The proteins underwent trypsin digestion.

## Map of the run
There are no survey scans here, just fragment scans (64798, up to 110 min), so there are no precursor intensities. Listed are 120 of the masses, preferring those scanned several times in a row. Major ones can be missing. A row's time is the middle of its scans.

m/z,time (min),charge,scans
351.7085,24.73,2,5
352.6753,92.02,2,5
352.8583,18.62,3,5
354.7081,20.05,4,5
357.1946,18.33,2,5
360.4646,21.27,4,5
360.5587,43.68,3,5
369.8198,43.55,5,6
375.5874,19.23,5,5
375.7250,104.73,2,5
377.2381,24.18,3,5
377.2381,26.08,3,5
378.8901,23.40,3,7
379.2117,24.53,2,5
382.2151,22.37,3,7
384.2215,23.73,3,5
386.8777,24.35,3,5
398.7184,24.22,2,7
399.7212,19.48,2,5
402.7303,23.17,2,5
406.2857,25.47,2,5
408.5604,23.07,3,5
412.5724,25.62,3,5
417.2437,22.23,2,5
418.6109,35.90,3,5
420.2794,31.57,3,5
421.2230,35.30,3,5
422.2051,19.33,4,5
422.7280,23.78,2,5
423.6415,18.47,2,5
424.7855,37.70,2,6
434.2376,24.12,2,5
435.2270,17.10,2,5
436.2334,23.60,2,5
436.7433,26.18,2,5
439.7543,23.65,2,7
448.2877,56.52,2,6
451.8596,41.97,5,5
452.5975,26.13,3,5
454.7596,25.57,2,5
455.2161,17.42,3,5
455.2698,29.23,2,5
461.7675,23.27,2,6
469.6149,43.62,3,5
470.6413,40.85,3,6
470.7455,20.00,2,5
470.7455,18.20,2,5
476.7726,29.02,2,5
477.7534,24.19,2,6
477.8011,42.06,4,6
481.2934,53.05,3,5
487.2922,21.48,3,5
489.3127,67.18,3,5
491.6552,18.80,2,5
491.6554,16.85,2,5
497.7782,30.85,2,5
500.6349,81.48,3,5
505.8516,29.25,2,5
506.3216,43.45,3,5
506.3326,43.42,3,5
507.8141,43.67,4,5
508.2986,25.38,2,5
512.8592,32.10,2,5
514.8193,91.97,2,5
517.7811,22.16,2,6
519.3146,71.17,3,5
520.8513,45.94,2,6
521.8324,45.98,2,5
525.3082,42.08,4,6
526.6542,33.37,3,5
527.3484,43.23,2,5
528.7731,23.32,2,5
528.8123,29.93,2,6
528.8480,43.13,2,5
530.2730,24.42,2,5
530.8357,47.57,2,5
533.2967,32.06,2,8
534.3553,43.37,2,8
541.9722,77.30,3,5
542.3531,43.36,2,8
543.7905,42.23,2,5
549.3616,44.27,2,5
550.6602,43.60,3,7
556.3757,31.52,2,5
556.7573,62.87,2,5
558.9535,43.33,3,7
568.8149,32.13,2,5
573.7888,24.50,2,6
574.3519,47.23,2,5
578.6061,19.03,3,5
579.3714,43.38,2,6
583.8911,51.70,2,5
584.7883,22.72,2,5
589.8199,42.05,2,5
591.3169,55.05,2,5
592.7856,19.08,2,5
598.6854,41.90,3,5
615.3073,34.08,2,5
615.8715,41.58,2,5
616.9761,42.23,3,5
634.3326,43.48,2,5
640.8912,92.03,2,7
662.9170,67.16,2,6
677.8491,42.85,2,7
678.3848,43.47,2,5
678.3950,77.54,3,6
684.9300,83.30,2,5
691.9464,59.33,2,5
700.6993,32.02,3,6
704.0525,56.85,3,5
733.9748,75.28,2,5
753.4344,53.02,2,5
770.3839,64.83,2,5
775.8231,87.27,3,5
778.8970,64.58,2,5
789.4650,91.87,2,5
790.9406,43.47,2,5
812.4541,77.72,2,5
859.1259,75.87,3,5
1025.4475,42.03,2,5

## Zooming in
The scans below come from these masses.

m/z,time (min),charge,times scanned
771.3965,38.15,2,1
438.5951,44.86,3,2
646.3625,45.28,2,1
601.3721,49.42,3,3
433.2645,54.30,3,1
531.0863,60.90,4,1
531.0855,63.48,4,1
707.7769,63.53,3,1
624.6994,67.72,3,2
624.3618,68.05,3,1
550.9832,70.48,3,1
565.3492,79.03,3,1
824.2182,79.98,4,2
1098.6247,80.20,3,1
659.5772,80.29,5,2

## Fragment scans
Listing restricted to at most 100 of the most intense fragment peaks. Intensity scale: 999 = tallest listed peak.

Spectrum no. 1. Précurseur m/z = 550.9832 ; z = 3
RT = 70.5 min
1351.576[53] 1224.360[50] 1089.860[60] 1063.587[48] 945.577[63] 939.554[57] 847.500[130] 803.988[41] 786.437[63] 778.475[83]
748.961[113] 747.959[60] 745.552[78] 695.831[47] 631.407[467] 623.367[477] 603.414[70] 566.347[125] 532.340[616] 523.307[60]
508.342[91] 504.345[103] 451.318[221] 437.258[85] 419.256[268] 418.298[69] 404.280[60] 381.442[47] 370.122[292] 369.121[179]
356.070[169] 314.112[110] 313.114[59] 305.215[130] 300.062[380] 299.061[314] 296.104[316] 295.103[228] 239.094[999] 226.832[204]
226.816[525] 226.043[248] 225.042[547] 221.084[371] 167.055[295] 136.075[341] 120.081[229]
Matched peaks: 532.340 b2; 623.367 y3; 631.407 b3; 136.075 imm. Y; 419.256 b1; 120.081 imm. F; 451.318 y1; 305.215 cleaved tag; 847.500 b5-H2O; 566.347 y2; 504.345 a2; 778.475 b4; 603.414 a3; 786.437 y4
Match: [+304.2071]-NLVFSYGDK[+304.2071]
P(correct): 99%

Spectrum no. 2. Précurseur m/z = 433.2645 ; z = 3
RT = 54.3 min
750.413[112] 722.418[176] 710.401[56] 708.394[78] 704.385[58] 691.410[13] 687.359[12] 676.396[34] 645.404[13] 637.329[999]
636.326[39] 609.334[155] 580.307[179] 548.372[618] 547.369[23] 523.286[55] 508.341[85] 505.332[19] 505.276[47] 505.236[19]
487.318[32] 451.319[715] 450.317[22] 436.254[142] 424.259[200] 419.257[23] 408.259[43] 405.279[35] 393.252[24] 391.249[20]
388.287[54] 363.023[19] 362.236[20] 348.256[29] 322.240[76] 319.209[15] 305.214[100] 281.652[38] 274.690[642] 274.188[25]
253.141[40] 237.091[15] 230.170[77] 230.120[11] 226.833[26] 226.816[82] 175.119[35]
Matched peaks: 637.329 b4; 451.319 y1; 274.690 y2 2+; 548.372 y2; 580.307 b3; 722.418 a5; 609.334 a4; 436.254 b1; 750.413 b5; 305.214 cleaved tag; 523.286 b2; 505.276 b2-H2O; 408.259 a1
Match: [+304.2071]-MSGGLPK[+304.2071]
P(correct): 98%

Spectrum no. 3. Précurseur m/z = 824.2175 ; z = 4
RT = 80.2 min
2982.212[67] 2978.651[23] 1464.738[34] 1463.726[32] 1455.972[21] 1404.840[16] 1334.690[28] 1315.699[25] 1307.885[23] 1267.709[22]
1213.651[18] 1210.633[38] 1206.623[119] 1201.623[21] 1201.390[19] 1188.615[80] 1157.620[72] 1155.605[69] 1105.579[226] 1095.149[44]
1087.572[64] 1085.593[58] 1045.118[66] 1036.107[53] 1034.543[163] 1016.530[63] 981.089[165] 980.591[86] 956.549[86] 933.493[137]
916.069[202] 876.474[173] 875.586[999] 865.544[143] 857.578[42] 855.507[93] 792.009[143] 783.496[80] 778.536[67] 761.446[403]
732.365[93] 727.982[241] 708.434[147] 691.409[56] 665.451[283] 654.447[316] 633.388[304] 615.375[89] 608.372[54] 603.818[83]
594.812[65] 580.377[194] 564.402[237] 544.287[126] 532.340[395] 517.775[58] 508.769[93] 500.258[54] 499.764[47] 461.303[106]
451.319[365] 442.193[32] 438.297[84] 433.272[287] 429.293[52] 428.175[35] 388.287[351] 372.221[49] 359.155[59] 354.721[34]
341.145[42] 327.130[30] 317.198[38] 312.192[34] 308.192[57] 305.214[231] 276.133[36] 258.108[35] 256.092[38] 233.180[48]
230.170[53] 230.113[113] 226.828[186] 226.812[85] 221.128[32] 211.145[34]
Matched peaks: 875.586 y5; 761.446 b4; 532.340 b2; 451.319 y1; 654.447 y6 2+; 633.388 b3; 433.272 b1; 665.451 y3; 727.982 y7 2+; 564.402 y2; 305.214 cleaved tag; 1105.579 b8; 916.069 y10 2+; 580.377 internal FK[+304.2071]; 876.474 b5; 981.089 y11 2+ 13C; 1034.543 b7; 708.434 internal QFK[+304.2071]; 865.544 y9 2+; 792.009 y8 2+; 933.493 b6; 1206.623 b9; 230.113 internal TQ; 855.507 internal FQFK[+304.2071]; 615.375 b3-H2O; 980.591 y11 2+; 438.297 y5 2+; 783.496 y8-NH3 2+; 1188.615 b9-H2O; 778.536 y4; 1087.572 b8-H2O; 1016.530 b7-H2O; 359.155 internal TQE; 1036.107 y12-NH3 2+; 429.293 y5-H2O 2+; 1095.149 y13 2+; 341.145 internal TQE-H2O; 857.578 y5-H2O; 276.133 internal FQ; 258.108 internal QE; 211.145 internal PL; 1464.738 b11 13C; 312.192 internal PLT; 1463.726 b11; 1334.690 b10; 1307.885 y6; 1201.623 b16-NH3 2+
Match: [+304.2071]-QVTQN[+0.9840]GTATQETFQFK[+304.2071]PLTLK[+304.2071]
P(correct): 99%

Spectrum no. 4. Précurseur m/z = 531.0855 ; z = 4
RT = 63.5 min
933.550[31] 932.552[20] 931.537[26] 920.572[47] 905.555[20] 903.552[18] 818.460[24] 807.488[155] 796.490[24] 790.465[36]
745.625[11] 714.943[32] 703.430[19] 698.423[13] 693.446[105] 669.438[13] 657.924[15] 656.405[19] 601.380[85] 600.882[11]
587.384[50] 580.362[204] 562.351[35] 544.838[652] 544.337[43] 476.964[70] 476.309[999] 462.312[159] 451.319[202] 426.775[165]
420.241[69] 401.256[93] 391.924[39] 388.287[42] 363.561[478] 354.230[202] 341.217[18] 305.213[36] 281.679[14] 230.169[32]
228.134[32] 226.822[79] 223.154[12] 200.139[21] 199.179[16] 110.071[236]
Matched peaks: 476.309 b3 2+; 544.838 b4 2+; 363.561 b4 3+; 110.071 imm. H; 580.362 y2; 451.319 y1; 426.775 b2 2+; 807.488 y4; 693.446 y3; 401.256 b5 3+; 601.380 b5 2+; 476.964 b7 3+; 420.241 b1; 920.572 y5; 790.465 y4-NH3; 305.213 cleaved tag; 562.351 y2-H2O; 228.134 internal IN; 714.943 b7 2+; 200.139 internal IN-CO; 903.552 y5-NH3; 341.217 internal IIN; 657.924 b6 2+; 281.679 y2-H2O 2+; 669.438 internal K[+304.2071]VH
Match: [+304.2071]-N[+0.9840]K[+304.2071]VHIINLEK[+304.2071]
P(correct): 99%

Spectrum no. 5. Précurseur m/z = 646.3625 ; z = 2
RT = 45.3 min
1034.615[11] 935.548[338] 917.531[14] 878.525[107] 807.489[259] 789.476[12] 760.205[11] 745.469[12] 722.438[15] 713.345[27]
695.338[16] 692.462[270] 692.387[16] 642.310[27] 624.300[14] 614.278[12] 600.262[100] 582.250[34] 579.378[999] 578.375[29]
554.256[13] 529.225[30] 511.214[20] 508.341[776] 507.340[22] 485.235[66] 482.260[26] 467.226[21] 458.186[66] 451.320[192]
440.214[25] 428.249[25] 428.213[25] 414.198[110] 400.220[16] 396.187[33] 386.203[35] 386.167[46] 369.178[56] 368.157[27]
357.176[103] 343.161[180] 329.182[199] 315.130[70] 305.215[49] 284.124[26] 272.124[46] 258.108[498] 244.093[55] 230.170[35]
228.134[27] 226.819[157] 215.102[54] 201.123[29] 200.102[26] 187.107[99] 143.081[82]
Matched peaks: 579.378 y3; 508.341 y2; 258.108 b3; 935.548 y7; 692.462 y4; 807.489 y5; 329.182 a4; 451.320 y1; 343.161 internal ADVG; 414.198 b5; 878.525 y6; 357.176 b4; 600.262 b7; 187.107 internal DV-CO; 143.081 b2; 485.235 b6; 244.093 internal GAD; 215.102 internal DV; 305.215 cleaved tag; 272.124 internal DVG; 386.203 a5; 582.250 b7-H2O; 396.187 b5-H2O; 228.134 internal VGA; 713.345 b8; 467.226 b6-H2O; 695.338 b8-H2O; 917.531 y7-H2O; 789.476 y5-H2O; 1034.615 y8
Match: AADVGADIAGK[+304.2071]
P(correct): 99%

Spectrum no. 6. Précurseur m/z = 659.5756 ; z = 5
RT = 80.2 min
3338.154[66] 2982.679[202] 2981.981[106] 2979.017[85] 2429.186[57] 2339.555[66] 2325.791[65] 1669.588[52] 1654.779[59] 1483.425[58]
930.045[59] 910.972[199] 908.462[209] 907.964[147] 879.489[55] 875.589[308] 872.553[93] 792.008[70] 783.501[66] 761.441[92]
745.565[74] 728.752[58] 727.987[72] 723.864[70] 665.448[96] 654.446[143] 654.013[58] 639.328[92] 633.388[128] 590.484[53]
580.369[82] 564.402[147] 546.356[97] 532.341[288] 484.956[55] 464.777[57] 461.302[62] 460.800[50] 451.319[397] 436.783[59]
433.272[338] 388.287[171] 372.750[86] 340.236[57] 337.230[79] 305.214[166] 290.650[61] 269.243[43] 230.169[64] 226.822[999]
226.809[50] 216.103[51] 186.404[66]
Same neutral mass as scan 3, in a different charge state and at about the same time. Shared peaks include that scan's b4, y1, y2, y3, y5, y6 2+, y7 2+ and y8 2+.
Matched peaks: 451.319 y1; 433.272 b1; 875.589 y5; 532.341 b2; 305.214 cleaved tag; 564.402 y2; 654.446 y6 2+; 633.388 b3; 665.448 y3; 761.441 b4; 727.987 y7 2+; 792.008 y8 2+; 783.501 y8-NH3 2+
Match: [+304.2071]-QVTQN[+0.9840]GTATQETFQFK[+304.2071]PLTLK[+304.2071]
P(correct): 80%
Alternatives: [+304.2071]-QVTQNGTATQ[+0.9840]ETFQFK[+304.2071]PLTLK[+304.2071] [5%]

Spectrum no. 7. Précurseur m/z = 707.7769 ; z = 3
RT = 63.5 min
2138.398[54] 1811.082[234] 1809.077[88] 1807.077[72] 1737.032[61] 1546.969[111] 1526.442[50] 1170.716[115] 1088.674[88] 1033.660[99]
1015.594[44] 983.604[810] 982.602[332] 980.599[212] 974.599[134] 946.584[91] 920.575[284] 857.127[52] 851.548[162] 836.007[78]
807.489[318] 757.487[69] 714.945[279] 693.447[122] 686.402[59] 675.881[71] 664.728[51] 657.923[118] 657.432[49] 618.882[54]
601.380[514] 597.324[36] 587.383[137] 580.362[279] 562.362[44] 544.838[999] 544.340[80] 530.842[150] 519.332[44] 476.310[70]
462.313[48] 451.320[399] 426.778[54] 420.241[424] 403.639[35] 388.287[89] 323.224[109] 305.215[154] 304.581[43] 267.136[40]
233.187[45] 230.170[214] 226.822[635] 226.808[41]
The same neutral mass as scan 4, at another charge and at about the same time. Shared peaks include scan 4's b5 2+, b6 2+, b7 2+, y1, y2, y3, y4 and y5.
Matched peaks: 544.838 b4 2+; 601.380 b5 2+; 420.241 b1; 451.320 y1; 807.489 y4; 920.575 y5; 714.945 b7 2+; 580.362 y2; 851.548 y9 2+; 305.215 cleaved tag; 693.447 y3; 657.923 b6 2+; 1170.716 y7; 1033.660 y6; 1088.674 b4; 836.007 b9 2+; 476.310 b3 2+; 426.778 b2 2+
Match: [+304.2071]-N[+0.9840]K[+304.2071]VHIINLEK[+304.2071]
P(correct): 99%

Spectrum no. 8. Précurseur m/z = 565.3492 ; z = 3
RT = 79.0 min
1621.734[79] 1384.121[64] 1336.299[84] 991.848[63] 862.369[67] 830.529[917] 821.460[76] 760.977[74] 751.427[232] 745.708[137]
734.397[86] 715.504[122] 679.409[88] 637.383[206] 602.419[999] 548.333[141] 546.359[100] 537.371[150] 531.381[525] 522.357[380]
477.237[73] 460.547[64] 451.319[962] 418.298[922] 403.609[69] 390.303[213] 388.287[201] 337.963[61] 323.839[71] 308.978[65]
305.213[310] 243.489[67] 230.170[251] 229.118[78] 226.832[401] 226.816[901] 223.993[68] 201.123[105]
Matched peaks: 602.419 b3; 451.319 y1; 418.298 b1; 830.529 b5; 531.381 b2; 522.357 y2; 305.213 cleaved tag; 751.427 y4; 390.303 a1; 637.383 y3; 715.504 b4; 201.123 internal ID-CO; 734.397 y4-NH3; 229.118 internal ID
Match: [+304.2071]-IIAIDINDAK[+304.2071]
P(correct): 99%

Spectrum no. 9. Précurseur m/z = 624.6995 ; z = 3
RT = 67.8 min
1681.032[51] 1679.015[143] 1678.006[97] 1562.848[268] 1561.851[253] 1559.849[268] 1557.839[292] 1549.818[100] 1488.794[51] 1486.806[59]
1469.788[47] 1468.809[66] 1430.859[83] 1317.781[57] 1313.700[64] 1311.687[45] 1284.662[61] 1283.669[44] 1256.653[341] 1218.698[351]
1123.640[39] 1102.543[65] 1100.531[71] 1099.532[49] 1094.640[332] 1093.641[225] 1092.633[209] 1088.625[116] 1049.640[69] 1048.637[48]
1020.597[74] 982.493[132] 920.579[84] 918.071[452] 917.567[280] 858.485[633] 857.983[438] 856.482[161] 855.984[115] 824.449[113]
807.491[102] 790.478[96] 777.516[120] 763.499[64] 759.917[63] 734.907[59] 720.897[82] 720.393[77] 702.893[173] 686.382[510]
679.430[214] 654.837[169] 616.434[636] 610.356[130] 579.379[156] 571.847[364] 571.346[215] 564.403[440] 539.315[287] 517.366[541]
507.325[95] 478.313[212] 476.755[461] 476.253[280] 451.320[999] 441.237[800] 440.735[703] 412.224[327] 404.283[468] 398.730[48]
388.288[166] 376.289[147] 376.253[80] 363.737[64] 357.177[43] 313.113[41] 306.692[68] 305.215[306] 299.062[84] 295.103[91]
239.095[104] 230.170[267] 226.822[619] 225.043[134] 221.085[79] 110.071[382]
Matched peaks: 451.320 y1; 441.237 b5 2+ 13C; 440.735 b5 2+; 686.382 b3; 476.755 b6 2+ 13C; 564.403 y2; 110.071 imm. H; 412.224 b4 2+; 305.215 cleaved tag; 539.315 b2; 476.253 b6 2+; 679.430 y3; 807.491 y4; 920.579 y5; 1049.640 y7 13C; 1048.637 y7; 357.177 internal LQD
Match: [+304.2071]-YAFHGALQDLK[+304.2071] with an M+1 precursor
P(correct): 90%

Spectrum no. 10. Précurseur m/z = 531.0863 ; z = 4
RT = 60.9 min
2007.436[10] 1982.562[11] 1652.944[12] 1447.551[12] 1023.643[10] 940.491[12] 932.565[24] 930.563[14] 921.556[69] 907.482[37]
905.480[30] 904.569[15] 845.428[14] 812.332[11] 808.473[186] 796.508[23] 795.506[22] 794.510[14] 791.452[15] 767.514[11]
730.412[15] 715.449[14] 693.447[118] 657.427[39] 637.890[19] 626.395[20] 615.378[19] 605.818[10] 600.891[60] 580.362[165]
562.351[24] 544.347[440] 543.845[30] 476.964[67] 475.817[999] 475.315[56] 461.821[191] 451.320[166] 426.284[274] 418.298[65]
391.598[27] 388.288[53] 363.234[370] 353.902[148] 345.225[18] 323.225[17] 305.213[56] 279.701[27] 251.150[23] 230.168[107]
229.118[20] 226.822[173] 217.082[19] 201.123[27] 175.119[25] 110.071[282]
Same precursor as scan 4, but 3 min earlier. A modification may sit on another residue here, which would move the fragments between the two sites. Shared peaks include that scan's b7 3+, y1, y2 and y3.
Matched peaks: 475.817 b3 2+; 544.347 b4 2+; 363.234 b4 3+; 110.071 imm. H; 426.284 b2 2+; 808.473 y4; 451.320 y1; 580.362 y2; 693.447 y3; 921.556 y5; 476.964 b7 3+; 600.891 b5 2+; 305.213 cleaved tag; 657.427 b6 2+; 201.123 internal IN[+0.9840]-CO; 562.351 y2-H2O; 251.150 internal HI; 229.118 internal IN[+0.9840]; 791.452 y4-NH3
Match: [+304.2071]-NK[+304.2071]VHIIN[+0.9840]LEK[+304.2071]
P(correct): 99%

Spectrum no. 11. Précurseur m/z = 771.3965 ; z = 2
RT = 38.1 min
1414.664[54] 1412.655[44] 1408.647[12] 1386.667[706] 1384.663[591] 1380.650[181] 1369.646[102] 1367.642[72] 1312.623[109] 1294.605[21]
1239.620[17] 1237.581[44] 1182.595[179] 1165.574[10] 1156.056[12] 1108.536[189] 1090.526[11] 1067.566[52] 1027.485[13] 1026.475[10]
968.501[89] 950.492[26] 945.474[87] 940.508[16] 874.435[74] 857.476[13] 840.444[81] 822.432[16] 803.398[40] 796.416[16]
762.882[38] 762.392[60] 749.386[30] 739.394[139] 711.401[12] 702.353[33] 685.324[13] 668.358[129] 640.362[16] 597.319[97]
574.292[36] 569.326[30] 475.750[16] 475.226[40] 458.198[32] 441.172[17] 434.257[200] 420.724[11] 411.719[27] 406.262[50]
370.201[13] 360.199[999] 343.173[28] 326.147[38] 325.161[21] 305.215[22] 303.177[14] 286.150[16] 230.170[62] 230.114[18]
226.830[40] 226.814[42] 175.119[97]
Matched peaks: 360.199 y3; 434.257 b1; 1108.536 y10; 1182.595 b8; 739.394 b4; 668.358 b3; 175.119 y1; 597.319 b2; 968.501 b6; 945.474 y9; 840.444 b5; 874.435 y8; 762.392 precursor-H2O 2+; 1067.566 b7; 406.262 a1; 475.226 y4; 803.398 y7; 762.882 precursor-NH3 2+; 574.292 y5; 702.353 y6; 458.198 y4-NH3; 569.326 a2; 343.173 y3-NH3; 950.492 b6-H2O; 305.215 cleaved tag; 230.114 internal TQ; 1239.620 b9; 940.508 a6; 640.362 a3; 822.432 b5-H2O; 286.150 y2-NH3; 303.177 y2; 685.324 y6-NH3; 711.401 a4; 1090.526 y10-H2O; 1165.574 b8-NH3
Match: [+304.2071]-EYAATQVDGQR
P(correct): 99%

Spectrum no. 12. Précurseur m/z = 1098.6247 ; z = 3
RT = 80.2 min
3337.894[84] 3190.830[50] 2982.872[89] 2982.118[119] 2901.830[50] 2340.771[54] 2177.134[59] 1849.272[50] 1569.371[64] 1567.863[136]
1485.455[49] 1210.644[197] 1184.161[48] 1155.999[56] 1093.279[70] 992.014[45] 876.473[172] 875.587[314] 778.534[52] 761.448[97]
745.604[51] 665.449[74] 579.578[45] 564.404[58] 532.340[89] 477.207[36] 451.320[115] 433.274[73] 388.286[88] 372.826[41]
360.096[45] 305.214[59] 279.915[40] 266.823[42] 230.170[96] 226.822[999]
Same neutral mass as scan 3, in a different charge state and at about the same time. Recurring here: scan 3's b2, b4, b5, y1, y2, y3, y4 and y5.
Matched peaks: 875.587 y5; 876.473 b5; 451.320 y1; 761.448 b4; 532.340 b2; 665.449 y3; 433.274 b1; 305.214 cleaved tag; 564.404 y2; 778.534 y4
Match: [+304.2071]-QVTQN[+0.9840]GTATQETFQFK[+304.2071]PLTLK[+304.2071]
P(correct): 90%

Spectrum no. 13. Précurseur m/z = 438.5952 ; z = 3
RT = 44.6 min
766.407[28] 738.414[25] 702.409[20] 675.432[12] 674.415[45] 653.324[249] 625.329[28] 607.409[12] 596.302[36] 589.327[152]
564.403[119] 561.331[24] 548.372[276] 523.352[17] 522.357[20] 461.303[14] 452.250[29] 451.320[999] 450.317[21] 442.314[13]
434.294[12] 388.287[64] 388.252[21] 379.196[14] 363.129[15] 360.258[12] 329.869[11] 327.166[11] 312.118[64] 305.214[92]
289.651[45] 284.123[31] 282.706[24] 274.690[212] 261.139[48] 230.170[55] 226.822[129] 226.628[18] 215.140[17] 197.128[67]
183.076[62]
Against scan 2, this peptide measures about 15.99 Da heavier. Shared peaks include scan 2's y1, y2 and y2 2+. Moved by the same mass: that scan's b1 to 452.250, b3 to 596.302, b4 to 653.324, b5 to 766.407.
Matched peaks: 451.320 y1; 548.372 y2; 653.324 b4; 274.690 y2 2+; 589.327 b4-CH4SO; 305.214 cleaved tag; 596.302 b3; 452.250 b1; 766.407 b5; 625.329 a4; 738.414 a5; 388.252 y5 2+; 702.409 b5-CH4SO; 434.294 y1-NH3
Match: [+304.2071]-M[+15.9949]SGGLPK[+304.2071]
P(correct): 99%

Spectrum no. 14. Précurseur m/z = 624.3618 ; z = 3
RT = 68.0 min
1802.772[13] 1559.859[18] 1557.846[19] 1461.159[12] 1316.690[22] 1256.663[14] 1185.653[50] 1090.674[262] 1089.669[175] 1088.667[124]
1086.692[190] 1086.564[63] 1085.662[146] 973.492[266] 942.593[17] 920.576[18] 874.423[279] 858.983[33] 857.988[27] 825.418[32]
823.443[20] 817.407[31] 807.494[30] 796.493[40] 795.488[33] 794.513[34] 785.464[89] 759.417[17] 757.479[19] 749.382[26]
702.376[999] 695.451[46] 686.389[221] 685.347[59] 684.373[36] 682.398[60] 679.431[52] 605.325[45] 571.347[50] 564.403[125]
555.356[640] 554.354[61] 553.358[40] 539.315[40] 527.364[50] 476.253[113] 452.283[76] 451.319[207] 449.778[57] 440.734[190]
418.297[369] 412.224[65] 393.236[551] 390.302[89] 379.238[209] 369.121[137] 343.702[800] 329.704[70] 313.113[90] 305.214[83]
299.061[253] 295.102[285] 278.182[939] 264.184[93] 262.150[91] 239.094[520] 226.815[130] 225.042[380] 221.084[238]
Matched peaks: 702.376 b10-NH3 2+; 686.389 b3; 451.319 y1; 440.734 b5 2+; 564.403 y2; 476.253 b6 2+; 305.214 cleaved tag; 452.283 y5-NH3 2+; 412.224 b4 2+; 679.431 y3; 539.315 b2; 807.494 y4; 823.443 b4; 920.576 y5
Match: [+304.2071]-YAFHGALQDLK[+304.2071]
P(correct): 99%
Likely co-fragmented peptide: [+304.2071]-IHMVIVGDPTIESR (3+, m/z 624.35): 262.150 y2; 555.356 b2; 605.325 y5; 785.464 b4; 817.407 y7; 874.423 y8; 973.492 y9; 1185.653 y11; 1316.690 y12

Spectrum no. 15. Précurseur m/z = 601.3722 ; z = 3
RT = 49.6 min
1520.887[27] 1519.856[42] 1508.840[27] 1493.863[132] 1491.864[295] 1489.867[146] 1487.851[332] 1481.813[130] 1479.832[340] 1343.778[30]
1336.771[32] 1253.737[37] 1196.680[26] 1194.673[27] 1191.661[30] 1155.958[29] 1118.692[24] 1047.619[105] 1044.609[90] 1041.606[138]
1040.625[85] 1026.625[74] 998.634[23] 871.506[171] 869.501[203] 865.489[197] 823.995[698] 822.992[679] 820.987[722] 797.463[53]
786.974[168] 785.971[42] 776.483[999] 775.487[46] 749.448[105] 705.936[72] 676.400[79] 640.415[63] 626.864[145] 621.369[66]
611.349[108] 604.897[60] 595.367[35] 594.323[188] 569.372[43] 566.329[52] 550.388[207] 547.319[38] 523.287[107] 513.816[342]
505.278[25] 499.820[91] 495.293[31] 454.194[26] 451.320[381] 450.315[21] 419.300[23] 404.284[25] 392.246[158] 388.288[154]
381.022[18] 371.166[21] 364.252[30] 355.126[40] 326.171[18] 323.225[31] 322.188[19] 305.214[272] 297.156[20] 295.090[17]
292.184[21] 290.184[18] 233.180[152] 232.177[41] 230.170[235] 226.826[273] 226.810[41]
Matched peaks: 776.483 y4; 451.320 y1; 513.816 b4 2+; 305.214 cleaved tag; 550.388 y2; 594.323 b3; 392.246 b1; 626.864 b6 2+; 523.287 b2; 676.400 b7 2+; 1026.625 b4; 705.936 y7 2+; 640.415 y6 2+; 604.897 y5 2+; 566.329 a3; 595.367 precursor-H2O 3+; 495.293 a2; 364.252 a1; 505.278 b2-H2O; 998.634 a4; 326.171 internal PEV
Match: [+304.2071]-SMAK[+304.2071]PEVK[+304.2071]
P(correct): 99%

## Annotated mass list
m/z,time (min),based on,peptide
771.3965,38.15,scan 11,[+304.2071]-EYAATQVDGQR
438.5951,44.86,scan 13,[+304.2071]-M[+15.9949]SGGLPK[+304.2071]
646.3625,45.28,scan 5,AADVGADIAGK[+304.2071]
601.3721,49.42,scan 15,[+304.2071]-SMAK[+304.2071]PEVK[+304.2071]
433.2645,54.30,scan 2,[+304.2071]-MSGGLPK[+304.2071]
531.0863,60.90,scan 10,[+304.2071]-NK[+304.2071]VHIIN[+0.9840]LEK[+304.2071]
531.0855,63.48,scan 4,[+304.2071]-N[+0.9840]K[+304.2071]VHIINLEK[+304.2071]
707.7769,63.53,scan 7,[+304.2071]-N[+0.9840]K[+304.2071]VHIINLEK[+304.2071]
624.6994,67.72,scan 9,[+304.2071]-YAFHGALQDLK[+304.2071] with an M+1 precursor
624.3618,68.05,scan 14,[+304.2071]-YAFHGALQDLK[+304.2071]
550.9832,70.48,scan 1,[+304.2071]-NLVFSYGDK[+304.2071]
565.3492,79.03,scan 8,[+304.2071]-IIAIDINDAK[+304.2071]
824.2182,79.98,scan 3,[+304.2071]-QVTQN[+0.9840]GTATQETFQFK[+304.2071]PLTLK[+304.2071]
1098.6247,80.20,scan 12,[+304.2071]-QVTQN[+0.9840]GTATQETFQFK[+304.2071]PLTLK[+304.2071]
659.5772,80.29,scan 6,[+304.2071]-QVTQN[+0.9840]GTATQETFQFK[+304.2071]PLTLK[+304.2071] (uncertain)